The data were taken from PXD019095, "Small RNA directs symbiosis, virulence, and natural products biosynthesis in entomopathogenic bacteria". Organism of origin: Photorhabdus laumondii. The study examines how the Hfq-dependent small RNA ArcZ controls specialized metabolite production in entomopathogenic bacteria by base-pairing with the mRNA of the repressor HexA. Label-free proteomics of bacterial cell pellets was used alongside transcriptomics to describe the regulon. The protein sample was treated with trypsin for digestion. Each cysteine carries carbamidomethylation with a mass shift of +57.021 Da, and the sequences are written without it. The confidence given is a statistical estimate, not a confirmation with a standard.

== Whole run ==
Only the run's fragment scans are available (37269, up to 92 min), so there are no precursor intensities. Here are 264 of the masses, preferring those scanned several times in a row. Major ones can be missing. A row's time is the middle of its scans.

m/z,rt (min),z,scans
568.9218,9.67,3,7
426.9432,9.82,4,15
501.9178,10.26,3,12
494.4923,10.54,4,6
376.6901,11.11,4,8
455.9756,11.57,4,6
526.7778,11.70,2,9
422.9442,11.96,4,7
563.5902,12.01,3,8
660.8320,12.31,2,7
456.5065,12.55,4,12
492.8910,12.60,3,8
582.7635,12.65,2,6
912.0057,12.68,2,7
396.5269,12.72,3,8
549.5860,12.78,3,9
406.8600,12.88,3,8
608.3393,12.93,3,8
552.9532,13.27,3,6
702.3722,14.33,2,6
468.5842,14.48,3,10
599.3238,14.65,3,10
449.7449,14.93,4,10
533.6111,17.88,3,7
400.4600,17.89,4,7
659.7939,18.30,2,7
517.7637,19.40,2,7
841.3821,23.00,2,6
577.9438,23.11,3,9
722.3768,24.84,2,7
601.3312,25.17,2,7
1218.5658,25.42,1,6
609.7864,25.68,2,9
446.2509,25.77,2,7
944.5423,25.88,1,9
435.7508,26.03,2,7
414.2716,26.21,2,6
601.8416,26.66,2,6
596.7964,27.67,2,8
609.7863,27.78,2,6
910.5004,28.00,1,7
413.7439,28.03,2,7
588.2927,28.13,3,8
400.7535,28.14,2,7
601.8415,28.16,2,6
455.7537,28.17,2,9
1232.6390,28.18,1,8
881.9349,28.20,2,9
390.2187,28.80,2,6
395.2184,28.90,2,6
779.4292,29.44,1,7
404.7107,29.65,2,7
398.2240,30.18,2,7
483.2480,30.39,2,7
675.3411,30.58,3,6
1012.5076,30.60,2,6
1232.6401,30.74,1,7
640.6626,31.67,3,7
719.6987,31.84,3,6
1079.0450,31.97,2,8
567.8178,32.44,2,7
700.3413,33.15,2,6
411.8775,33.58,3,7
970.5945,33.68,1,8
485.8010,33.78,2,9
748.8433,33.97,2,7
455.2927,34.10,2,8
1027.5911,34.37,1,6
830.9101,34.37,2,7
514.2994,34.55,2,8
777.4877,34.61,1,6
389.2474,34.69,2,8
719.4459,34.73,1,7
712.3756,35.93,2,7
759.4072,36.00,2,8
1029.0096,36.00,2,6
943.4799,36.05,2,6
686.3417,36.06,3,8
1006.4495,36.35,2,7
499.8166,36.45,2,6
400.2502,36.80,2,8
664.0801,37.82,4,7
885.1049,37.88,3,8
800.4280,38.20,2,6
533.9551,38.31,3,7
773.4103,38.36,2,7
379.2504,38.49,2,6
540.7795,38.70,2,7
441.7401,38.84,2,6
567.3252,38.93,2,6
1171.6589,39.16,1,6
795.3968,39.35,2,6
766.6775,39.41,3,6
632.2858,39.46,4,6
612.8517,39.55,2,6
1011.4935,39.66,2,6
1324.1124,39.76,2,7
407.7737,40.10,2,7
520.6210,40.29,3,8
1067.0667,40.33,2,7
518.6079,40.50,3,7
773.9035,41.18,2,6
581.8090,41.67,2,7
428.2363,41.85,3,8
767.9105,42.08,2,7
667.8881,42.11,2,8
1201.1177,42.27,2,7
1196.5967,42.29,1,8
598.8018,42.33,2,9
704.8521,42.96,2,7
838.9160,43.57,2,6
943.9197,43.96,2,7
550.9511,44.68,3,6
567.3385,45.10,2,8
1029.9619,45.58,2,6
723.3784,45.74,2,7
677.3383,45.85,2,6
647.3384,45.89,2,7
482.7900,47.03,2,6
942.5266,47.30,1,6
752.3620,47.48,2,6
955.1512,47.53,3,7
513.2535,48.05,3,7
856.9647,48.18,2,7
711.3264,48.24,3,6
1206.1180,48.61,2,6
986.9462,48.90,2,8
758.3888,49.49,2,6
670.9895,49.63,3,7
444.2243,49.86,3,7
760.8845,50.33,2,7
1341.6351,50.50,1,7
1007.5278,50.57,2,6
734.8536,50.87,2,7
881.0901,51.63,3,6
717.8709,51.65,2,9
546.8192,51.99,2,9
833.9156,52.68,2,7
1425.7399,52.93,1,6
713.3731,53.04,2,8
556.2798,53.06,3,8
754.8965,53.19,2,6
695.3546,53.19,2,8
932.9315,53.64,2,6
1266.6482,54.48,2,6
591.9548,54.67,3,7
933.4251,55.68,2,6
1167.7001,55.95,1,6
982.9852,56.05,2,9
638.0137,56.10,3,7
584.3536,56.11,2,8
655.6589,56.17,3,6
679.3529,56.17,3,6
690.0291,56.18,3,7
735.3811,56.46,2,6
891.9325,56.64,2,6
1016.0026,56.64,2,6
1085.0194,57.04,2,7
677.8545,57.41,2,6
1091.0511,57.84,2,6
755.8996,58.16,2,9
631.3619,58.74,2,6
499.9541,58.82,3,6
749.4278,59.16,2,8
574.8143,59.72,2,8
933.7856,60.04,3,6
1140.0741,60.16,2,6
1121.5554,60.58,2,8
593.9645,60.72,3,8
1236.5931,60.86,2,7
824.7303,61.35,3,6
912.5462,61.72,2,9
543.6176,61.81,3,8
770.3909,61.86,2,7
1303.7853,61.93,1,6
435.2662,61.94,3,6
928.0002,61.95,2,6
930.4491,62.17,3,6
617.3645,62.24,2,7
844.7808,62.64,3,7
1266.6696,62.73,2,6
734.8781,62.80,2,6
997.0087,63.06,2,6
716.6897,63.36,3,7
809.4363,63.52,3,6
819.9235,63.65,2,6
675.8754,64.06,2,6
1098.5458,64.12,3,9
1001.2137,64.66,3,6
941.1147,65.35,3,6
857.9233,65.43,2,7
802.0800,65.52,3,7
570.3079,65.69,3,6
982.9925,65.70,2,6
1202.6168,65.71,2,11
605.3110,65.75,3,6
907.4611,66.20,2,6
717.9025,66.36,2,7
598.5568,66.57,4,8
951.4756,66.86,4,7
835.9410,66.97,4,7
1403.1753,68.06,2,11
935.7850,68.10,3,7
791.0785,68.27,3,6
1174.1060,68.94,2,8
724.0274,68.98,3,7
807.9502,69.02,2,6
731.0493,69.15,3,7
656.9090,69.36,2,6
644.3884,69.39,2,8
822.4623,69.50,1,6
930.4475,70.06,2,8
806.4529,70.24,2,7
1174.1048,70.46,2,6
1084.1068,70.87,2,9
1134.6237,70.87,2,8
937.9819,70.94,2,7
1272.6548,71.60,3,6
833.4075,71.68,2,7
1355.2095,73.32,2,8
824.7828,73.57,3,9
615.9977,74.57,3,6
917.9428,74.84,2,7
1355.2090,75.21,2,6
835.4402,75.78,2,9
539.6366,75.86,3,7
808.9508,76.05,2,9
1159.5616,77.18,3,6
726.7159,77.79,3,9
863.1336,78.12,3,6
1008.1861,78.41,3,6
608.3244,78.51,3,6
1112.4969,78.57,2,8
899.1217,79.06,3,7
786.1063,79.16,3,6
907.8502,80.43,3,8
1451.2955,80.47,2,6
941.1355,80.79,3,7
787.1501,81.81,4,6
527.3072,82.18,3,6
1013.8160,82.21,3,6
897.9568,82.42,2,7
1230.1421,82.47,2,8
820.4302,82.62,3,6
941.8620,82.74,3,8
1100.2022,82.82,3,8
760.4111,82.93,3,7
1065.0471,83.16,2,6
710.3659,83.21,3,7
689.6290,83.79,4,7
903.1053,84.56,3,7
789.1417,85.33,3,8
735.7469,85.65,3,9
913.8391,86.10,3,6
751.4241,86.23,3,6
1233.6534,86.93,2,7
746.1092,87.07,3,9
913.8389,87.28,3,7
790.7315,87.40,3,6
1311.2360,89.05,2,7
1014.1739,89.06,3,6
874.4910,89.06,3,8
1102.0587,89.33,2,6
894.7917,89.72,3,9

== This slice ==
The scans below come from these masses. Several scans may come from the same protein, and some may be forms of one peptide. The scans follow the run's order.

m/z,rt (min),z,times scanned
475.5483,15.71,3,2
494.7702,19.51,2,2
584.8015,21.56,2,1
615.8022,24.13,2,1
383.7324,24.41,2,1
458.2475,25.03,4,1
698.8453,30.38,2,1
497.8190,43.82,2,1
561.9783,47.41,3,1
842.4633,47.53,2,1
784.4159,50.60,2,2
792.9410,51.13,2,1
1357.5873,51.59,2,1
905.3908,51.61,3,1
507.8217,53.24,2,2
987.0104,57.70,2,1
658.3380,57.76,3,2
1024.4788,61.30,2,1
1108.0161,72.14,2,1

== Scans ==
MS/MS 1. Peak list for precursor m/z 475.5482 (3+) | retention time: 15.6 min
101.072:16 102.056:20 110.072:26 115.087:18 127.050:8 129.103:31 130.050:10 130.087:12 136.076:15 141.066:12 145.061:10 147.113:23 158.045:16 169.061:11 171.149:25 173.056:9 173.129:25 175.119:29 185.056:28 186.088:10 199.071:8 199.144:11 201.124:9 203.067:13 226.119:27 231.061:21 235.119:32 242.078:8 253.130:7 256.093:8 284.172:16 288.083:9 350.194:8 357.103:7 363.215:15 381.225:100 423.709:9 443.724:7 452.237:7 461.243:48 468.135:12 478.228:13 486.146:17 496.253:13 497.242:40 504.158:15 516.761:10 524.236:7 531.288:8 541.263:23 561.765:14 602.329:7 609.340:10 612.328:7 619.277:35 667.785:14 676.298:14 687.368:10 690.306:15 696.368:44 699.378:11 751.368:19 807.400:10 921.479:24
Fragment assignments: -
Top candidate: none found

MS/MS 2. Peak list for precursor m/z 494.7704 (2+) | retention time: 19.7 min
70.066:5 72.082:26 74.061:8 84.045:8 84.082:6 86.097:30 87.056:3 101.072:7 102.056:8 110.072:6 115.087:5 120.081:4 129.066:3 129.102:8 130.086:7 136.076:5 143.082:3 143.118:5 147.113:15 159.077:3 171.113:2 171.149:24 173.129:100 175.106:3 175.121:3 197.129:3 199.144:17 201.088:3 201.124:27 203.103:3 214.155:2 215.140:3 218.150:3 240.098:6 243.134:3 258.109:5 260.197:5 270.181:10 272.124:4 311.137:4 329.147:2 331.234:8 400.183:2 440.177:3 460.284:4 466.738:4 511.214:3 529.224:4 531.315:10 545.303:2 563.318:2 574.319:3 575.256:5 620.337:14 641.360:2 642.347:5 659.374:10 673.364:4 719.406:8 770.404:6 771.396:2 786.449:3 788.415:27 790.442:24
Fragment assignments:
  147.113 y1 +K
  260.197 y2 +I
  331.234 y3 +A
  531.315 y5 +AE
  659.374 y6 +Q
  788.415 y7 +E
  201.124 b2 +SL
  129.102 y1-H2O
  130.086 y1-NH3
  641.360 y6-H2O
  642.347 y6-NH3
  770.404 y7-H2O
  771.396 y7-NH3
  173.129 a2
  201.088 AE internal
  215.140 LE-CO internal
  240.098 EQ-H2O internal
  243.134 LE internal
  258.109 EQ internal
  272.124 AEA internal
  311.137 EQA-H2O internal
  329.147 EQA internal
  400.183 QAEA internal
  84.045 imm. E-H2O
  84.082 imm. K-NH3
  86.097 imm. L/I
  101.072 imm. Q
  102.056 imm. E
Top candidate: SLEQAEAIK
Est. probability: 0.99
Competing matches: none in contention
From: Iron-sulfur cluster assembly scaffold protein IscU (iscU, A0A6L9JPB8)
Further peaks fit a co-eluting peptide: VVAVGTTSVR [z=2] - y1 175.121, b2 199.144, b3 270.181, y5 563.318, y6 620.337, y7 719.406, y8 790.442

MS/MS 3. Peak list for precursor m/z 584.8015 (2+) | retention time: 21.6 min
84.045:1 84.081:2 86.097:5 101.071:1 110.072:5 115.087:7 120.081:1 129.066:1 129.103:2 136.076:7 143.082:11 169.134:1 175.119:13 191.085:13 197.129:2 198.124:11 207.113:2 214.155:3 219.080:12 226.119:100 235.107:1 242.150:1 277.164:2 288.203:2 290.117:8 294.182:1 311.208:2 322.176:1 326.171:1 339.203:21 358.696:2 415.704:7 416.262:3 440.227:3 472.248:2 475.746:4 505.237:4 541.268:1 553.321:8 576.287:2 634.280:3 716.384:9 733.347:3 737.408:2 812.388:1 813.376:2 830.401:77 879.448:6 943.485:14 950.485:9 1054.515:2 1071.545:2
Fragment assignments:
  175.119 y1 +R
  505.237 y4 +TND
  634.280 y5 +E
  733.347 y6 +V
  830.401 y7 +P
  415.704 y7++
  943.485 y8 +I
  472.248 y8++
  1071.545 y9 +Q
  226.119 b2 +PQ
  339.203 b3 +I
  812.388 y7-H2O
  813.376 y7-NH3
  1054.515 y9-NH3
  322.176 b3-NH3
  198.124 a2
  311.208 a3
  576.287 precursor-NH3++
  169.134 PV-CO internal
  197.129 PV internal
  214.155 QI-CO internal
  242.150 QI internal
  326.171 PVE internal
  541.268 PVETN internal
  84.045 imm. E-H2O
  86.097 imm. L/I
  101.071 imm. Q
Top candidate: PQIPVETNDR
Est. probability: 0.99
Competing matches: none in contention
From: DUF1778 domain-containing protein (GPY51_09385, A0A6L9JLN0)

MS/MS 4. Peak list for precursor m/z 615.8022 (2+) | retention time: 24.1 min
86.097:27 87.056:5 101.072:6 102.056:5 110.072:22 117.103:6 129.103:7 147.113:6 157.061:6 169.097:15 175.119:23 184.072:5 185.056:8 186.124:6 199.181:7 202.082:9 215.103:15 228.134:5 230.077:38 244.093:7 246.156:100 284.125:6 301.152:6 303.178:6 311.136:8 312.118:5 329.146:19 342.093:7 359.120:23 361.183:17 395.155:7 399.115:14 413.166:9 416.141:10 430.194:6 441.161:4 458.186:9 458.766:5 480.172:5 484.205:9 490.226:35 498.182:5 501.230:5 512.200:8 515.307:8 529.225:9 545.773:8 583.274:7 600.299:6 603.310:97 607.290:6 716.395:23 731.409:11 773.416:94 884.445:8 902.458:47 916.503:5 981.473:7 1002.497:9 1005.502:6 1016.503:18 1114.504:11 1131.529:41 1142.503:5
Fragment assignments:
  175.119 y1 +R
  246.156 y2 +A
  361.183 y3 +D
  490.226 y4 +E
  603.310 y5 +I
  716.395 y6 +I
  773.416 y7 +G
  902.458 y8 +E
  1016.503 y9 +N
  1131.529 y10 +N[+0.9840]
  215.103 b2 +VN[+0.9840]
  329.146 b3 +N
  458.186 b4 +E
  884.445 y8-H2O
  1114.504 y10-NH3
  311.136 b3-H2O
  312.118 b3-NH3
  441.161 b4-NH3
  498.182 b5-NH3
  301.152 a3
  430.194 a4
  607.290 precursor-NH3++
  202.082 N[+0.9840]N-CO internal
  230.077 N[+0.9840]N internal
  244.093 NE internal
  359.120 N[+0.9840]NE internal
  416.141 N[+0.9840]NEG internal
  86.097 imm. L/I
  87.056 imm. N
  102.056 imm. E
Top candidate: VN[+0.9840]NEGIIEDAR
Est. probability: 0.99
Competing matches: none in contention
From: Iron-sulfur cluster assembly scaffold protein IscU (iscU, A0A6L9JPB8)

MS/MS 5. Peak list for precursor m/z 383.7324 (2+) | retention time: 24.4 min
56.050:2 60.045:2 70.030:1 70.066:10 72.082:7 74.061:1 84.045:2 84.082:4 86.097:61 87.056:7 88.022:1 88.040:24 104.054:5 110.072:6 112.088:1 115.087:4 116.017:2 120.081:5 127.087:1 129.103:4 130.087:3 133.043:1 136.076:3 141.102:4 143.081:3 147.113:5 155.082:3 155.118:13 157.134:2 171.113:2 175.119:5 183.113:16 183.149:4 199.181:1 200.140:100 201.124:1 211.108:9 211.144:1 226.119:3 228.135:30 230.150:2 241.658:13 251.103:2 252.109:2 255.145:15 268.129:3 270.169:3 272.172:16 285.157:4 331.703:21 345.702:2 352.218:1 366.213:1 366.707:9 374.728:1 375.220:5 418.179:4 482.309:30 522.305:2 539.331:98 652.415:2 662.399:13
Fragment assignments:
  175.119 y1 +R
  272.172 y2 +P
  482.309 y4 +PI
  241.658 y4++
  539.331 y5 +G
  270.169 y5++
  652.415 y6 +L
  228.135 b2 +NL
  285.157 b3 +G
  255.145 y2-NH3
  522.305 y5-NH3
  211.108 b2-NH3
  268.129 b3-NH3
  87.056 a1
  200.140 a2
  374.728 precursor-H2O++
  375.220 precursor-NH3++
  127.087 GP-CO internal
  155.082 GP internal
  171.113 LG internal
  183.149 PI-CO internal
  211.144 PI internal
  70.066 imm. P
  86.097 imm. L/I
  112.088 imm. R-NH3
Top candidate: NLGPIPR
Est. probability: 0.99
Competing matches: none in contention
From: DUF2778 domain-containing protein (GPY51_02565, A0A6L9JEX8)

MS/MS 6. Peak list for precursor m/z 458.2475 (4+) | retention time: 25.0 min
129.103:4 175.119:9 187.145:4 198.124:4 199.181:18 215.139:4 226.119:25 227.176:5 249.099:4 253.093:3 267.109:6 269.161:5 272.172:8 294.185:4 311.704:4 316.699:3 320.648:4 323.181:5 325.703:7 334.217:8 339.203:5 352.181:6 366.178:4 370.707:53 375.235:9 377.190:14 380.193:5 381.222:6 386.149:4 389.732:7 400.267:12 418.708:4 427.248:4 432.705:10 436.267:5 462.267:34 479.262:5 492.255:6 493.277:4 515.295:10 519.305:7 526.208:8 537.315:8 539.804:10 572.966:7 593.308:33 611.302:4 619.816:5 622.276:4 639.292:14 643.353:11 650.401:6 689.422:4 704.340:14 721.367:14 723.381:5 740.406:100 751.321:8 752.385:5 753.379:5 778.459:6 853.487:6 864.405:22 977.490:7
Fragment assignments:
  175.119 y1 +R
  272.172 y2 +P
  400.267 y3 +K
  515.295 y4 +D
  643.353 y5 +Q
  740.406 y6 +P
  370.707 y6++
  853.487 y7 +I
  427.248 y7++
  539.804 y9++ +PQ
  619.816 y10++ +C
  492.255 y12+++ +HV
  572.966 y14+++ +LE
  227.176 b2 +IL
  493.277 b4 +EH
  977.490 b8
  723.381 y6-NH3
  611.302 y10-NH3++
  199.181 a2
  198.124 PQ-CO internal
  226.119 PQ internal
  249.099 EH-H2O internal
  267.109 EH internal
  339.203 PQI internal
  366.178 EHV internal
  380.193 LEH internal
  386.149 CPQ internal
  479.262 LEHV internal
  526.208 EHVC internal
Top candidate: ILEHVCPQIPQDKPR
Est. probability: 0.99
Competing matches: none in contention
From: Queuine tRNA-ribosyltransferase (tgt, Q7MB01)
Further peaks fit a co-eluting peptide: KGHLTLQMSSLR [z=3] - b3 323.181, y3 375.235, b4 436.267, y4 462.267, b5 537.315, y5 593.308, b6 650.401, y6 721.367, b7 778.459

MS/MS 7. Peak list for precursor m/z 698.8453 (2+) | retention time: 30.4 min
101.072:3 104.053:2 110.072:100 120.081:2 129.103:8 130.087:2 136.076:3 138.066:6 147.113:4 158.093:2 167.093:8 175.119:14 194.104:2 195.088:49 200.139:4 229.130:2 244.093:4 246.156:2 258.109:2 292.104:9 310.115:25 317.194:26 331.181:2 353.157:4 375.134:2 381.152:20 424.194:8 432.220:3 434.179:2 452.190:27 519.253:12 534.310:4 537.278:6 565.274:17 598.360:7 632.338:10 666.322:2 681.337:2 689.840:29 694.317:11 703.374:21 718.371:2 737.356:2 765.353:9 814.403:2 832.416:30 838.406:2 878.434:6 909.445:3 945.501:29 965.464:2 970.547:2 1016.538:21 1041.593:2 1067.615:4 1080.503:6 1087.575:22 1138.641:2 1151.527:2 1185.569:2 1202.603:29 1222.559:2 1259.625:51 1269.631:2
Fragment assignments:
  175.119 y1 +R
  246.156 y2 +A
  317.194 y3 +A
  432.220 y4 +D
  519.253 y5 +S
  632.338 y6 +I
  703.374 y7 +A
  832.416 y8 +E
  945.501 y9 +L
  1016.538 y10 +A
  1087.575 y11 +A
  1202.603 y12 +D
  1259.625 y13 +G
  195.088 b2 +HG
  310.115 b3 +D
  381.152 b4 +A
  452.190 b5 +A
  565.274 b6 +L
  694.317 b7 +E
  765.353 b8 +A
  878.434 b9 +I
  965.464 b10 +S
  1080.503 b11 +D
  1151.527 b12 +A
  158.093 y1-NH3
  229.130 y2-NH3
  814.403 y8-H2O
  1185.569 y12-NH3
  292.104 b3-H2O
  434.179 b5-H2O
  167.093 a2
  353.157 a4
  424.194 a5
  537.278 a6
  666.322 a7
  737.356 a8
  689.840 precursor-H2O++
  244.093 GDA internal
  258.109 DAA internal
  110.072 imm. H
Top candidate: HGDAALEAISDAAR
Est. probability: 0.99
Competing matches: none in contention
From: Phosphohistidine phosphatase SixA (sixA, A0A6L9JQ17)

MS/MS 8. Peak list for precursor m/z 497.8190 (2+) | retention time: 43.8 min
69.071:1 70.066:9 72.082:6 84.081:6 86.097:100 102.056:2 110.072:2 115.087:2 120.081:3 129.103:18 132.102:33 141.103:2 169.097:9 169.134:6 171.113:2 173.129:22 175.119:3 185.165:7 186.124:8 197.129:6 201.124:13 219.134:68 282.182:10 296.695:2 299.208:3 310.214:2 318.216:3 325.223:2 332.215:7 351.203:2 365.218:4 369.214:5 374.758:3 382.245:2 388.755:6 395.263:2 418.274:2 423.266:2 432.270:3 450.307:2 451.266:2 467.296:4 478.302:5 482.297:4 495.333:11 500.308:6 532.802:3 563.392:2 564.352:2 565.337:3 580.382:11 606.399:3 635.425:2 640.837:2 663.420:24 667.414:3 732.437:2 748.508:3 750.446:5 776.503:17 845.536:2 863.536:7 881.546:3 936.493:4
Fragment assignments:
  132.102 y1 +I
  219.134 y2 +S
  332.215 y3 +L
  500.308 y5 +PA
  881.546 y9
  171.113 b2 +IG
  299.208 b3 +K
  495.333 b5 +PV
  296.695 b6++ +P
  663.420 b7 +A
  776.503 b8 +L
  388.755 b8++
  863.536 b9 +S
  432.270 b9++
  201.124 y2-H2O
  482.297 y5-H2O
  282.182 b3-NH3
  478.302 b5-NH3
  423.266 b9-H2O++
  635.425 a7
  748.508 a8
  141.103 PA-CO internal
  169.097 PA internal
  169.134 PV-CO internal
  186.124 GK internal
  197.129 PV internal
  325.223 KPV internal
  365.218 PVPA internal
  369.214 PALS internal
  382.245 GKPV internal
  565.337 PVPALS internal
  70.066 imm. P
  72.082 imm. V
  84.081 imm. K-NH3
  86.097 imm. L/I
Top candidate: IGKPVPALSI
Est. probability: 0.99
Competing matches: none in contention
From: Queuine tRNA-ribosyltransferase (tgt, Q7MB01)

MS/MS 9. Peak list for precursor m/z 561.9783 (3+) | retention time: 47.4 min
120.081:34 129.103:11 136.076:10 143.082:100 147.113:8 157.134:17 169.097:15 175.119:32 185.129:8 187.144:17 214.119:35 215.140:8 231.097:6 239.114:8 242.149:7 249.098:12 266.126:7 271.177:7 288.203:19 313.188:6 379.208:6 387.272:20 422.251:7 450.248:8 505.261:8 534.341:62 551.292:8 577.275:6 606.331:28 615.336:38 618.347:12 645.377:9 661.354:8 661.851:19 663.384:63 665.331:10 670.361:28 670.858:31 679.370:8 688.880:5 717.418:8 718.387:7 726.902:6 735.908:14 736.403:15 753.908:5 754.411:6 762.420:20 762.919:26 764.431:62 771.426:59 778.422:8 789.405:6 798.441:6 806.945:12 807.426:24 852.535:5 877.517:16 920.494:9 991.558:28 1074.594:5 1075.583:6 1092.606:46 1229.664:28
Fragment assignments:
  175.119 y1 +R
  288.203 y2 +L
  387.272 y3 +V
  534.341 y4 +F
  663.384 y5 +E
  764.431 y6 +T
  877.517 y7 +L
  991.558 y8 +N
  1092.606 y9 +T
  1229.664 y10 +H
  615.336 y10++
  679.370 y11++ +Q
  735.908 y12++ +L
  771.426 y13++ +A
  806.945 y14++ +A
  143.082 b2 +AA
  214.119 b3 +A
  920.494 b9
  271.177 y2-NH3
  645.377 y5-H2O
  1074.594 y9-H2O
  1075.583 y9-NH3
  606.331 y10-H2O++
  670.361 y11-H2O++
  670.858 y11-NH3++
  726.902 y12-H2O++
  762.420 y13-H2O++
  762.919 y13-NH3++
  789.405 b8-H2O
  157.134 AL-CO internal
  185.129 AL internal
  187.144 LT-CO internal
  215.140 LT internal
  231.097 TE internal
  239.114 HT internal
  242.149 LQ internal
  266.126 QH internal
  313.188 ALQ internal
  379.208 LQH internal
  450.248 ALQH internal
  120.081 imm. F
  736.403 y12++ iso1
Top candidate: AAALQHTNLTEFVLR
Est. probability: 0.99
Competing matches: none in contention
From: DUF1778 domain-containing protein (GPY51_09385, A0A6L9JLN0)

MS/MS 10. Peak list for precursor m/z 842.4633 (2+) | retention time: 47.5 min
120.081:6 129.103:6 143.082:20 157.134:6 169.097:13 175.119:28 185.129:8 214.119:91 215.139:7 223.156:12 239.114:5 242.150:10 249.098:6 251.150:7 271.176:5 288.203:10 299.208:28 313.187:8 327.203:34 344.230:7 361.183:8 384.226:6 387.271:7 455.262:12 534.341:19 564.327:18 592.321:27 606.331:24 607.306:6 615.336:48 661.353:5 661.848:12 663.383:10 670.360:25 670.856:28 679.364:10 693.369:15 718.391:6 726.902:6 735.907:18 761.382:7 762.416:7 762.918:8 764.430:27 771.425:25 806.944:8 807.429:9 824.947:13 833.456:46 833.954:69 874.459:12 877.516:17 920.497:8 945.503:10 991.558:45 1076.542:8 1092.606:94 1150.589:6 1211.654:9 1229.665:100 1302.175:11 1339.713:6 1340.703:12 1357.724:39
Same neutral mass as scan 9, at another charge and at about the same time. Recurring here: scan 9's y8, y9, y10, y10++, y11++, y12++, y13++ and y14++.
Fragment assignments:
  175.119 y1 +R
  288.203 y2 +L
  387.271 y3 +V
  534.341 y4 +F
  663.383 y5 +E
  764.430 y6 +T
  877.516 y7 +L
  991.558 y8 +N
  1092.606 y9 +T
  1229.665 y10 +H
  615.336 y10++
  1357.724 y11 +Q
  679.364 y11++
  735.907 y12++ +L
  771.425 y13++ +A
  806.944 y14++ +A
  143.082 b2 +AA
  214.119 b3 +A
  327.203 b4 +L
  455.262 b5 +Q
  592.321 b6 +H
  693.369 b7 +T
  920.497 b9 +NL
  1150.589 b11 +TE
  271.176 y2-NH3
  1211.654 y10-H2O
  606.331 y10-H2O++
  1339.713 y11-H2O
  1340.703 y11-NH3
  670.360 y11-H2O++
  670.856 y11-NH3++
  726.902 y12-H2O++
  762.416 y13-H2O++
  762.918 y13-NH3++
  299.208 a4
  564.327 a6
  833.456 precursor-H2O++
  833.954 precursor-NH3++
  157.134 AL-CO internal
  185.129 AL internal
  215.139 LT internal
  239.114 HT internal
  242.150 LQ internal
  313.187 ALQ internal
  384.226 AALQ internal
  120.081 imm. F
Top candidate: AAALQHTNLTEFVLR
Est. probability: 0.99
Competing matches: none in contention
From: DUF1778 domain-containing protein (GPY51_09385, A0A6L9JLN0)
Further peaks fit a co-eluting peptide: EILDHMAITLADGER [z=2] - y3 361.183, y7 761.382, y8 874.459, y9 945.503, y10 1076.542

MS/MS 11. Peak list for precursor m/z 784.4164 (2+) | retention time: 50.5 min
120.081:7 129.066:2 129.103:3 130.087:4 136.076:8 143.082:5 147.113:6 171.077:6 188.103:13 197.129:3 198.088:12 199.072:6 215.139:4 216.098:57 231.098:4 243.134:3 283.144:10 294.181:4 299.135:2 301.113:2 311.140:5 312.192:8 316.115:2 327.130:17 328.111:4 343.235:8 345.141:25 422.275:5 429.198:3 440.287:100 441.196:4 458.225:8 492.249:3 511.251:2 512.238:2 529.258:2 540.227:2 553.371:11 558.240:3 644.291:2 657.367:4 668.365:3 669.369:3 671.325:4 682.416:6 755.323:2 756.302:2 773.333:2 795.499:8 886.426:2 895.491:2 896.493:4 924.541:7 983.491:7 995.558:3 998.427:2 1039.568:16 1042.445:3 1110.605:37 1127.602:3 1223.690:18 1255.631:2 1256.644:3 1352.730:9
Fragment assignments:
  147.113 y1 +K
  343.235 y3 +PV
  440.287 y4 +P
  553.371 y5 +L
  682.416 y6 +E
  795.499 y7 +L
  924.541 y8 +E
  1039.568 y9 +D
  1110.605 y10 +A
  1223.690 y11 +I
  1352.730 y12 +E
  216.098 b2 +NT
  345.141 b3 +E
  458.225 b4 +I
  529.258 b5 +A
  644.291 b6 +D
  773.333 b7 +E
  129.103 y1-H2O
  130.087 y1-NH3
  422.275 y4-H2O
  198.088 b2-H2O
  199.072 b2-NH3
  327.130 b3-H2O
  328.111 b3-NH3
  441.196 b4-NH3
  511.251 b5-H2O
  512.238 b5-NH3
  755.323 b7-H2O
  756.302 b7-NH3
  998.427 b9-NH3
  188.103 a2
  197.129 PV internal
  215.139 EI-CO internal
  231.098 TE internal
  243.134 EI internal
  294.181 PPV internal
  316.115 ADE internal
  429.198 EIAD internal
Top candidate: NTEIADELELPPVK
Est. probability: 0.99
Competing matches: none in contention
From: Iron-sulfur cluster assembly scaffold protein IscU (iscU, A0A6L9JPB8)

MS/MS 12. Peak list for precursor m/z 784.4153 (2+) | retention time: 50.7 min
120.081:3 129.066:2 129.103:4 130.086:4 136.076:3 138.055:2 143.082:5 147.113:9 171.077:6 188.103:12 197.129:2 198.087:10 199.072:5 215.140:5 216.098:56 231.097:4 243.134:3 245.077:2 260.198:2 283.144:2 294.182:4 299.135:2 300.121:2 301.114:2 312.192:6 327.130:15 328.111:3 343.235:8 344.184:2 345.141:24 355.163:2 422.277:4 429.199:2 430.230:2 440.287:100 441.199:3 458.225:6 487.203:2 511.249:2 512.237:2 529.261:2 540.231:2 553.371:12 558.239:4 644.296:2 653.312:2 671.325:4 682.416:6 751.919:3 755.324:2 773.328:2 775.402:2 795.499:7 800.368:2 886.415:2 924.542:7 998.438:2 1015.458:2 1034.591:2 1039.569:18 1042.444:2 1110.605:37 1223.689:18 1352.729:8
Same precursor as scan 11 and at about the same time. The peaks in common include scan 11's y5, y6, y7, y8, y9, y10, y11 and y12.
Fragment assignments:
  147.113 y1 +K
  343.235 y3 +PV
  440.287 y4 +P
  553.371 y5 +L
  682.416 y6 +E
  795.499 y7 +L
  924.542 y8 +E
  1039.569 y9 +D
  1110.605 y10 +A
  1223.689 y11 +I
  1352.729 y12 +E
  216.098 b2 +NT
  345.141 b3 +E
  458.225 b4 +I
  529.261 b5 +A
  773.328 b7 +DE
  886.415 b8 +L
  1015.458 b9 +E
  129.103 y1-H2O
  130.086 y1-NH3
  422.277 y4-H2O
  198.087 b2-H2O
  199.072 b2-NH3
  327.130 b3-H2O
  328.111 b3-NH3
  441.199 b4-NH3
  511.249 b5-H2O
  512.237 b5-NH3
  755.324 b7-H2O
  998.438 b9-NH3
  188.103 a2
  430.230 a4
  197.129 PV internal
  215.140 EI-CO internal
  231.097 TE internal
  243.134 EI internal
  245.077 DE internal
  294.182 PPV internal
  344.184 TEI internal
  429.199 EIAD internal
  487.203 DELE internal
Top candidate: NTEIADELELPPVK
Est. probability: 0.99
Competing matches: none in contention
From: Iron-sulfur cluster assembly scaffold protein IscU (iscU, A0A6L9JPB8)

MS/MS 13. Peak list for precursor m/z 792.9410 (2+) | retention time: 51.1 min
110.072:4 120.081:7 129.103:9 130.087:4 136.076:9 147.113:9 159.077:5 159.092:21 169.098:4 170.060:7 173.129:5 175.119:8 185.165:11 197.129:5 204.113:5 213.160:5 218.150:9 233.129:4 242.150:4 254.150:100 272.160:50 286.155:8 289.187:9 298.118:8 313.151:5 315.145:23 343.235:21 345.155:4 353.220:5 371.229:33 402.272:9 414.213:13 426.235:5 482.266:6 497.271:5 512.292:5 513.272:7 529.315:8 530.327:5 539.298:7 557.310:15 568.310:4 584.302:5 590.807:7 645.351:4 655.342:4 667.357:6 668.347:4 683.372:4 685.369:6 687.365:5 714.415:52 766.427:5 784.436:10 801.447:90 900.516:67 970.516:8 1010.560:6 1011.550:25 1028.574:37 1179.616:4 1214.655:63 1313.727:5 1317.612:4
Fragment assignments:
  147.113 y1 +K
  218.150 y2 +A
  289.187 y3 +A
  402.272 y4 +L
  530.327 y5 +Q
  714.415 y7 +PS
  801.447 y8 +S
  900.516 y9 +V
  1028.574 y10 +Q
  1214.655 y11 +W
  1313.727 y12 +V
  159.077 b2 +GT
  272.160 b3 +L
  371.229 b4 +V
  557.310 b5 +W
  685.369 b6 +Q
  784.436 b7 +V
  129.103 y1-H2O
  130.087 y1-NH3
  1010.560 y10-H2O
  1011.550 y10-NH3
  254.150 b3-H2O
  353.220 b4-H2O
  539.298 b5-H2O
  667.357 b6-H2O
  668.347 b6-NH3
  766.427 b7-H2O
  343.235 a4
  529.315 a5
  185.165 LV-CO internal
  213.160 LV internal
  242.150 QL internal
  286.155 VW internal
  313.151 PSQ internal
  315.145 WQ internal
  414.213 VWQ internal
  426.235 PSQL internal
  497.271 PSQLA internal
  568.310 PSQLAA internal
  159.092 imm. W
Top candidate: GTLVWQVSPSQLAAK
Est. probability: 0.99
Competing matches: none in contention
From: Phosphohistidine phosphatase SixA (sixA, A0A6L9JQ17)

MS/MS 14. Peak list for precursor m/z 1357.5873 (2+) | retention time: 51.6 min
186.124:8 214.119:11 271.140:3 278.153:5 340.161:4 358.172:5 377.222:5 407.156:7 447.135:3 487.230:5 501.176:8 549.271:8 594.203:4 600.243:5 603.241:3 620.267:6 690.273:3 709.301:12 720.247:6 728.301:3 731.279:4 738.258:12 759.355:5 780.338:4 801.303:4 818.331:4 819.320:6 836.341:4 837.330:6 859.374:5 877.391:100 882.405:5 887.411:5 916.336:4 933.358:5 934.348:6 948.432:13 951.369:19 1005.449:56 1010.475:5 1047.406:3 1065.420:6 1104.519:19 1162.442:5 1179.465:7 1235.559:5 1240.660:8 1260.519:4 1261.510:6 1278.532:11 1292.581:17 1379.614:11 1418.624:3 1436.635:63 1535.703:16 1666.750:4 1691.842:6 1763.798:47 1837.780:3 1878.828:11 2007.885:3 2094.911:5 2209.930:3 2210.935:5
Fragment assignments:
  278.153 y2 +MK
  377.222 y3 +V
  549.271 y5 +GD
  709.301 y6 +C
  780.338 y7 +A
  877.391 y8 +P
  948.432 y9 +A
  1005.449 y10 +G
  1104.519 y11 +V
  1235.559 y12 +M
  1292.581 y13 +G
  1379.614 y14 +S
  1436.635 y15 +G
  1535.703 y16 +V
  1666.750 y17 +M
  1763.798 y18 +P
  882.405 y18++
  1878.828 y19 +D
  2094.911 y21 +SE
  2209.930 y22 +D
  214.119 b2 +NV
  271.140 b3 +G
  358.172 b4 +S
  620.267 b6 +FD
  836.341 b8 +SE
  951.369 b9 +D
  1179.465 b11 +PM
  1278.532 b12 +V
  1837.780 b19
  859.374 y8-H2O
  1418.624 y15-H2O
  759.355 y16-H2O++
  340.161 b4-H2O
  487.230 b5-H2O
  603.241 b6-NH3
  690.273 b7-NH3
  818.331 b8-H2O
  819.320 b8-NH3
  933.358 b9-H2O
  934.348 b9-NH3
  1162.442 b11-NH3
  1260.519 b12-H2O
  1261.510 b12-NH3
  186.124 a2
  407.156 GSFD internal
  447.135 DSED internal
  501.176 PACGD internal
  600.243 PACGDV internal
  2210.935 y22 iso1
Top candidate: NVGSFDSEDPMVGSGMVGAPACGDVMK
Est. probability: 0.99
Competing matches: none in contention
From: Iron-sulfur cluster assembly scaffold protein IscU (iscU, A0A6L9JPB8)

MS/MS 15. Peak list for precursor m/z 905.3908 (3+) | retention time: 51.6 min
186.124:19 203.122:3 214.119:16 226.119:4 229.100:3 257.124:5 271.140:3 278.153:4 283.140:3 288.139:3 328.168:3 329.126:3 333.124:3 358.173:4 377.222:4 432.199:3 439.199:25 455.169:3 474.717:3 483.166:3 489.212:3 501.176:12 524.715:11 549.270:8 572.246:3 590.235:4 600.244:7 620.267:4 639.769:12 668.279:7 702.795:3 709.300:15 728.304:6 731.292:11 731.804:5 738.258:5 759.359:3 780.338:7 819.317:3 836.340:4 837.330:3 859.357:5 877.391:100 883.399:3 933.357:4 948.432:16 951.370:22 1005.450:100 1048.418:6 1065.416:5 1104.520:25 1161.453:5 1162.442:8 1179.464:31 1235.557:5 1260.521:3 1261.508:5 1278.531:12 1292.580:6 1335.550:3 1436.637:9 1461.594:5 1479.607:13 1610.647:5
Same neutral mass as scan 14, at another charge and at about the same time. Shared peaks include that scan's y7, y8, y9, y10, y11, y12, y13 and y15.
Fragment assignments:
  278.153 y2 +MK
  377.222 y3 +V
  549.270 y5 +GD
  709.300 y6 +C
  780.338 y7 +A
  877.391 y8 +P
  439.199 y8++
  948.432 y9 +A
  474.717 y9++
  1005.450 y10 +G
  1104.520 y11 +V
  1235.557 y12 +M
  1292.580 y13 +G
  1436.637 y15 +GS
  214.119 b2 +NV
  271.140 b3 +G
  358.173 b4 +S
  620.267 b6 +FD
  836.340 b8 +SE
  951.370 b9 +D
  1048.418 b10 +P
  1179.464 b11 +M
  1278.531 b12 +V
  1335.550 b13 +G
  1479.607 b15 +SG
  1610.647 b16 +M
  819.317 b8-NH3
  933.357 b9-H2O
  1161.453 b11-H2O
  1162.442 b11-NH3
  1260.521 b12-H2O
  1261.508 b12-NH3
  1461.594 b15-H2O
  186.124 a2
  226.119 GAP internal
  229.100 PM internal
  288.139 MVG internal
  328.168 PMV internal
  329.126 PAC internal
  333.124 GSGM internal
  501.176 PACGD internal
  600.244 PACGDV internal
  837.330 b8 iso1
Top candidate: NVGSFDSEDPMVGSGMVGAPACGDVMK
Est. probability: 0.99
Competing matches: none in contention
From: Iron-sulfur cluster assembly scaffold protein IscU (iscU, A0A6L9JPB8)

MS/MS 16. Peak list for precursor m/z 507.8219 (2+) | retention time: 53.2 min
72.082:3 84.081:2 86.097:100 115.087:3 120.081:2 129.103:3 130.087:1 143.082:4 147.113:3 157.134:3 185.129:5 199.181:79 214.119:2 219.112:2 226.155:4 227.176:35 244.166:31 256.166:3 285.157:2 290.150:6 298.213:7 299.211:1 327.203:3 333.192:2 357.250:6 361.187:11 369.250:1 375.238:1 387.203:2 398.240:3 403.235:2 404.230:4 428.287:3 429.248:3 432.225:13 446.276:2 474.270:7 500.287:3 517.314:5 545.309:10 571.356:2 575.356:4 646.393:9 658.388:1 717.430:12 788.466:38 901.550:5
Fragment assignments:
  147.113 y1 +K
  244.166 y2 +P
  357.250 y3 +L
  428.287 y4 +A
  575.356 y5 +F
  646.393 y6 +A
  717.430 y7 +A
  788.466 y8 +A
  901.550 y9 +L
  227.176 b2 +LL
  298.213 b3 +A
  369.250 b4 +A
  658.388 b7 +AFA
  129.103 y1-H2O
  130.087 y1-NH3
  226.155 y2-H2O
  199.181 a2
  115.087 AA-CO internal
  143.082 AA internal
  157.134 LA-CO internal
  185.129 LA internal
  214.119 AAA internal
  219.112 AF internal
  256.166 LAA internal
  290.150 AAF internal
  327.203 LAAA internal
  361.187 AAAF internal
  403.235 AFAL internal
  429.248 FALP internal
  84.081 imm. K-NH3
  86.097 imm. L/I
  120.081 imm. F
  299.211 b3 iso1
Top candidate: LLAAAFALPK
Est. probability: 0.99
Competing matches: none in contention
From: DUF1778 domain-containing protein (GPY51_09385, A0A6L9JLN0)

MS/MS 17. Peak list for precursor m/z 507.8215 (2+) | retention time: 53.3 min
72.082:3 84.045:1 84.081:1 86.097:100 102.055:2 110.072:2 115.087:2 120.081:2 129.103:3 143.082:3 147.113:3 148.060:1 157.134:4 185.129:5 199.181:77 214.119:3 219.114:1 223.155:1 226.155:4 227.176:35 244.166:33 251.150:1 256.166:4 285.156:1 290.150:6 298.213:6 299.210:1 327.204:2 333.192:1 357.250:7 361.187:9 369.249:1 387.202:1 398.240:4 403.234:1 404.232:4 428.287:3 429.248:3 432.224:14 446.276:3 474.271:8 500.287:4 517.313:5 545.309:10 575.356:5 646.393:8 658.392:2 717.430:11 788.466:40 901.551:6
The same precursor as scan 16 and at about the same time. Recurring here: that scan's y2, y3, y4, y5, y6, y7, y8 and y9.
Fragment assignments:
  147.113 y1 +K
  244.166 y2 +P
  357.250 y3 +L
  428.287 y4 +A
  575.356 y5 +F
  646.393 y6 +A
  717.430 y7 +A
  788.466 y8 +A
  901.551 y9 +L
  227.176 b2 +LL
  298.213 b3 +A
  369.249 b4 +A
  658.392 b7 +AFA
  129.103 y1-H2O
  226.155 y2-H2O
  199.181 a2
  115.087 AA-CO internal
  143.082 AA internal
  157.134 LA-CO internal
  185.129 LA internal
  214.119 AAA internal
  219.114 AF internal
  256.166 LAA internal
  290.150 AAF internal
  327.204 LAAA internal
  361.187 AAAF internal
  403.234 AFAL internal
  429.248 FALP internal
  84.081 imm. K-NH3
  86.097 imm. L/I
  120.081 imm. F
Top candidate: LLAAAFALPK
Est. probability: 0.99
Competing matches: none in contention
From: DUF1778 domain-containing protein (GPY51_09385, A0A6L9JLN0)

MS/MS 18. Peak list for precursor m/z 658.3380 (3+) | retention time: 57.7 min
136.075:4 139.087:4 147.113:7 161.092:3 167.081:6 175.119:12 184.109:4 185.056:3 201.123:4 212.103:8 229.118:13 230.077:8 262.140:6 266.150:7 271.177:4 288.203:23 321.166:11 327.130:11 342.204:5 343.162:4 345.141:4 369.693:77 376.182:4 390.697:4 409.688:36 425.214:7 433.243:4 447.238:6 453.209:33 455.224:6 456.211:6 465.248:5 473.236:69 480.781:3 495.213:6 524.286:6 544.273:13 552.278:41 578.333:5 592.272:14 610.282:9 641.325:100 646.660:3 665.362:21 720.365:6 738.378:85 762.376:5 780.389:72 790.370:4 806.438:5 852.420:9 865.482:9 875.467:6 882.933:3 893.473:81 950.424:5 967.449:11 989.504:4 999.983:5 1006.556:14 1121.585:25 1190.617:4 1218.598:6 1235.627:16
Fragment assignments:
  147.113 y1 +K
  262.140 y2 +D
  376.182 y3 +N
  473.236 y4 +P
  544.273 y5 +A
  641.325 y6 +P
  321.166 y6++
  738.378 y7 +P
  369.693 y7++
  852.420 y8 +N
  967.449 y9 +D
  453.209 b4
  552.278 b5 +V
  665.362 b6 +L
  780.389 b7 +D
  390.697 b7++
  893.473 b8 +L
  447.238 b8++
  1006.556 b9 +L
  1121.585 b10 +D
  1235.627 b11 +N
  455.224 y4-H2O
  456.211 y4-NH3
  720.365 y7-H2O
  950.424 y9-NH3
  185.056 b2-H2O
  762.376 b7-H2O
  875.467 b8-H2O
  1218.598 b11-NH3
  425.214 a4
  524.286 a5
  865.482 a8
  184.109 NP-CO internal
  201.123 SL internal
  212.103 NP internal
  229.118 LD internal
  230.077 DN internal
  266.150 PPA internal
  327.130 DNP internal
  342.204 LDL internal
  343.162 LDN internal
  465.248 HVLD internal
  495.213 PAPND internal
  592.272 PPAPND internal
Top candidate: DSLHVLDLLDNPPAPNDK
Est. probability: 0.99
Competing matches: none in contention
From: DUF1778 domain-containing protein (GPY51_09385, A0A6L9JLN0)

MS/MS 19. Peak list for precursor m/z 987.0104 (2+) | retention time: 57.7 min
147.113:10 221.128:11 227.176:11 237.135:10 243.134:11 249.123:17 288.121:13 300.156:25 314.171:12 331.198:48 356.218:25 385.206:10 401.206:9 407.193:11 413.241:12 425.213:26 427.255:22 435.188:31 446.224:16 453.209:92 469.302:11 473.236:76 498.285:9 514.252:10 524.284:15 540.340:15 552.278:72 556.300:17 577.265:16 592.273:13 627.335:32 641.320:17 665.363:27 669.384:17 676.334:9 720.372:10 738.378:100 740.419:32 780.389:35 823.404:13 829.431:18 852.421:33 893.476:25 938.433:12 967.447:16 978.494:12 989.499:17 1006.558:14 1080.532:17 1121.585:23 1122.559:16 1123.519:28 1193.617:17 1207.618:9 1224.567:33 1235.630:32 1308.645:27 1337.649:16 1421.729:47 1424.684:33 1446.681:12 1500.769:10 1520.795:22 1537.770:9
The same neutral mass as scan 18, in a different charge state and at about the same time. Shared peaks include that scan's b10, b11, y1, y4, y6, y7, y8 and y9.
Fragment assignments:
  147.113 y1 +K
  473.236 y4 +PND
  641.320 y6 +PA
  738.378 y7 +P
  852.421 y8 +N
  967.447 y9 +D
  1080.532 y10 +L
  1193.617 y11 +L
  1308.645 y12 +D
  1421.729 y13 +L
  1520.795 y14 +V
  829.431 y15++ +H
  453.209 b4
  552.278 b5 +V
  665.363 b6 +L
  780.389 b7 +D
  893.476 b8 +L
  1006.558 b9 +L
  1121.585 b10 +D
  1235.630 b11 +N
  1500.769 b14 +PPA
  720.372 y7-H2O
  425.213 a4
  524.284 a5
  1207.618 a11
  978.494 precursor-NH3++
  227.176 LL internal
  237.135 HV internal
  592.273 PPAPND internal
Top candidate: DSLHVLDLLDNPPAPNDK
Est. probability: 0.90
Competing matches: none in contention
From: DUF1778 domain-containing protein (GPY51_09385, A0A6L9JLN0)
Further peaks fit a co-eluting peptide: FTGEISLTGQNFVMDPSK [z=2] - b2 249.123, y3 331.198, b4 435.188, y4 446.224, y5 577.265, y6 676.334, y7 823.404

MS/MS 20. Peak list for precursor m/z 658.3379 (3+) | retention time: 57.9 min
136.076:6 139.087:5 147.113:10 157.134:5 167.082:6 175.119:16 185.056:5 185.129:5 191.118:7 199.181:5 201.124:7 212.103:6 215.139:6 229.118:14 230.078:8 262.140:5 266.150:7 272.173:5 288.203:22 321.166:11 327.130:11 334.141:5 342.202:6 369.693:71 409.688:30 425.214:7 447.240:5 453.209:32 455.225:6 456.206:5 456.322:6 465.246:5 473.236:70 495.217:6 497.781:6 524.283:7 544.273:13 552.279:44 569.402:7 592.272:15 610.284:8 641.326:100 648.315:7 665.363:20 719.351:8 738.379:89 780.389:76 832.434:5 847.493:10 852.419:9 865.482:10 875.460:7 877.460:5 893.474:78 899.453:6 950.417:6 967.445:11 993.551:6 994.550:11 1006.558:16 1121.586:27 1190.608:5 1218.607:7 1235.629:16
The same precursor as scan 18 and at about the same time. Shared peaks include scan 18's y4, y5, y6, y6++, y7, y7++, y8 and y9.
Fragment assignments:
  147.113 y1 +K
  262.140 y2 +D
  473.236 y4 +PN
  544.273 y5 +A
  641.326 y6 +P
  321.166 y6++
  738.379 y7 +P
  369.693 y7++
  852.419 y8 +N
  967.445 y9 +D
  453.209 b4
  552.279 b5 +V
  665.363 b6 +L
  780.389 b7 +D
  893.474 b8 +L
  447.240 b8++
  1006.558 b9 +L
  1121.586 b10 +D
  1235.629 b11 +N
  455.225 y4-H2O
  456.206 y4-NH3
  950.417 y9-NH3
  877.460 y16-NH3++
  185.056 b2-H2O
  875.460 b8-H2O
  1218.607 b11-NH3
  425.214 a4
  524.283 a5
  865.482 a8
  201.124 SL internal
  212.103 NP internal
  229.118 LD internal
  230.078 DN internal
  266.150 PPA internal
  327.130 DNP internal
  342.202 LDL internal
  465.246 HVLD internal
  495.217 PAPND internal
  592.272 PPAPND internal
Top candidate: DSLHVLDLLDNPPAPNDK
Est. probability: 0.99
Competing matches: none in contention
From: DUF1778 domain-containing protein (GPY51_09385, A0A6L9JLN0)

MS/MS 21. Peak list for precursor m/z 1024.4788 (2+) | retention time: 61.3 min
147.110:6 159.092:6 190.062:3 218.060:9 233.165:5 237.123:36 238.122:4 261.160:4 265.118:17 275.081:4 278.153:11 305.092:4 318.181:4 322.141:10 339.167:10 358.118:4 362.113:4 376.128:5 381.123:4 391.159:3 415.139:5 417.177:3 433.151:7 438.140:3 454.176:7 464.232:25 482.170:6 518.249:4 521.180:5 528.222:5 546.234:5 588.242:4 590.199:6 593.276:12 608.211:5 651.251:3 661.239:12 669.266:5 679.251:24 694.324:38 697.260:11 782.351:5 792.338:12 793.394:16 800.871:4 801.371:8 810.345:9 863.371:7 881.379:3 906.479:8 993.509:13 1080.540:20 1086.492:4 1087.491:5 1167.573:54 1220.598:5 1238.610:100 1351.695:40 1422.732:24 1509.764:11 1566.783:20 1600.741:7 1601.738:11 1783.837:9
Fragment assignments:
  147.110 y1 +K
  278.153 y2 +M
  464.232 y3 +W
  593.276 y4 +E
  694.324 y5 +T
  793.394 y6 +V
  906.479 y7 +L
  993.509 y8 +S
  1080.540 y9 +S
  1167.573 y10 +S
  1238.610 y11 +A
  1351.695 y12 +I
  1422.732 y13 +A
  1509.764 y14 +S
  1566.783 y15 +G
  1783.837 y17 +GC
  265.118 b2 +TY
  322.141 b3 +G
  482.170 b4 +C
  697.260 b7 +GSA
  810.345 b8 +I
  881.379 b9 +A
  1220.598 y11-H2O
  521.180 b5-H2O
  608.211 b6-H2O
  679.251 b7-H2O
  792.338 b8-H2O
  863.371 b9-H2O
  237.123 a2
  454.176 a4
  669.266 a7
  782.351 a8
  190.062 GC-CO internal
  218.060 GC internal
  275.081 GCG internal
  305.092 CGS internal
  362.113 GCGS internal
  376.128 CGSA internal
  381.123 YGC internal
  417.177 TEW internal
  438.140 YGCG internal
  159.092 imm. W
Top candidate: TYGCGSAIASSSLVTEWMK
Est. probability: 0.99
Competing matches: none in contention
From: Iron-sulfur cluster assembly scaffold protein IscU (iscU, A0A6L9JPB8)

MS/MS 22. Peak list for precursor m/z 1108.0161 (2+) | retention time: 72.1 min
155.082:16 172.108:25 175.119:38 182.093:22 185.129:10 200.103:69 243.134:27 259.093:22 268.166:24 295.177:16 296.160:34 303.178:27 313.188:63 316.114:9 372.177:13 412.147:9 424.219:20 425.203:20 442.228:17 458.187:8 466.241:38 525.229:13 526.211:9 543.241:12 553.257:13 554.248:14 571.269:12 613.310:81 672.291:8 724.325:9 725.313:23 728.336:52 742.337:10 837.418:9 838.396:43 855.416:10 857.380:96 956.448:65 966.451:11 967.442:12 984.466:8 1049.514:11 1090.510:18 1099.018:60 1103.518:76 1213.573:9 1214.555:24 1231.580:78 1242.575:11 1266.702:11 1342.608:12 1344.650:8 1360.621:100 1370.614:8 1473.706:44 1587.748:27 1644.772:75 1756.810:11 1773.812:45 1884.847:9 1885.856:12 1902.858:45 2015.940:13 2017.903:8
Fragment assignments:
  175.119 y1 +R
  303.178 y2 +Q
  466.241 y3 +Y
  613.310 y4 +F
  728.336 y5 +D
  857.380 y6 +E
  956.448 y7 +V
  1103.518 y8 +F
  1231.580 y9 +Q
  1360.621 y10 +E
  1473.706 y11 +L
  1587.748 y12 +N
  1644.772 y13 +G
  1773.812 y14 +E
  1902.858 y15 +E
  2015.940 y16 +I
  200.103 b2 +QA
  313.188 b3 +I
  442.228 b4 +E
  571.269 b5 +E
  742.337 b7 +GN
  855.416 b8 +L
  984.466 b9 +E
  1213.573 y9-H2O
  1214.555 y9-NH3
  1342.608 y10-H2O
  1884.847 y15-H2O
  182.093 b2-H2O
  295.177 b3-H2O
  296.160 b3-NH3
  424.219 b4-H2O
  425.203 b4-NH3
  553.257 b5-H2O
  554.248 b5-NH3
  724.325 b7-H2O
  725.313 b7-NH3
  837.418 b8-H2O
  838.396 b8-NH3
  966.451 b9-H2O
  967.442 b9-NH3
  1242.575 b11-NH3
  172.108 a2
  1099.018 precursor-H2O++
  185.129 AI internal
  243.134 IE internal
  259.093 EE internal
  316.114 EEG internal
  372.177 IEE internal
  1885.856 y15-H2O iso1
Top candidate: QAIEEGNLEQFVEDFYQR
Est. probability: 0.99
Competing matches: none in contention
From: Queuine tRNA-ribosyltransferase (tgt, Q7MB01)

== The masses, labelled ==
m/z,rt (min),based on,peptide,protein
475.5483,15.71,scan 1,unknown,-
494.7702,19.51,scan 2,SLEQAEAIK,iscU
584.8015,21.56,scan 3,PQIPVETNDR,DUF1778 domain-containing protein (A0A6L9JLN0)
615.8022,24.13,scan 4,VN[+0.9840]NEGIIEDAR,iscU
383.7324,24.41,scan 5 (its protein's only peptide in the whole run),NLGPIPR,DUF2778 domain-containing protein (A0A6L9JEX8) (rests on one peptide)
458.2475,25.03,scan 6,ILEHVCPQIPQDKPR,tgt
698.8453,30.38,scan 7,HGDAALEAISDAAR,sixA
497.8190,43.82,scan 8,IGKPVPALSI,tgt
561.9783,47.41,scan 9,AAALQHTNLTEFVLR,DUF1778 domain-containing protein (A0A6L9JLN0)
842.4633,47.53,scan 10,AAALQHTNLTEFVLR,DUF1778 domain-containing protein (A0A6L9JLN0)
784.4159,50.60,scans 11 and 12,NTEIADELELPPVK,iscU
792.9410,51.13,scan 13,GTLVWQVSPSQLAAK,sixA
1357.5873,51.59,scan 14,NVGSFDSEDPMVGSGMVGAPACGDVMK,iscU
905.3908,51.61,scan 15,NVGSFDSEDPMVGSGMVGAPACGDVMK,iscU
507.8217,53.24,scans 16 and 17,LLAAAFALPK,DUF1778 domain-containing protein (A0A6L9JLN0)
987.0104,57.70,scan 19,DSLHVLDLLDNPPAPNDK,DUF1778 domain-containing protein (A0A6L9JLN0)
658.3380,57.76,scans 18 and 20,DSLHVLDLLDNPPAPNDK,DUF1778 domain-containing protein (A0A6L9JLN0)
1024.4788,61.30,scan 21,TYGCGSAIASSSLVTEWMK,iscU
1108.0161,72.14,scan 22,QAIEEGNLEQFVEDFYQR,tgt

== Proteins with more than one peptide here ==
- Scans 2, 4, 11, 12, 14, 15 and 21: 5 peptides of Iron-sulfur cluster assembly scaffold protein IscU (iscU, A0A6L9JPB8). These scans cover residues 16-42, 47-57, 60-78 and 81-103 of its 128 residues.
- Scans 3, 9, 10, 16, 17, 18, 19 and 20: 4 peptides of DUF1778 domain-containing protein (GPY51_09385, A0A6L9JLN0). These scans cover residues 2-11, 27-41 and 63-90 of its 92 residues.
- Scans 6, 8 and 22: 3 peptides of Queuine tRNA-ribosyltransferase (tgt, Q7MB01). These scans cover residues 227-241 and 347-374 of its 374 residues.
- Scans 7 and 13: 2 peptides of Phosphohistidine phosphatase SixA (sixA, A0A6L9JQ17). These scans cover residues 8-21 and 145-159 of its 160 residues.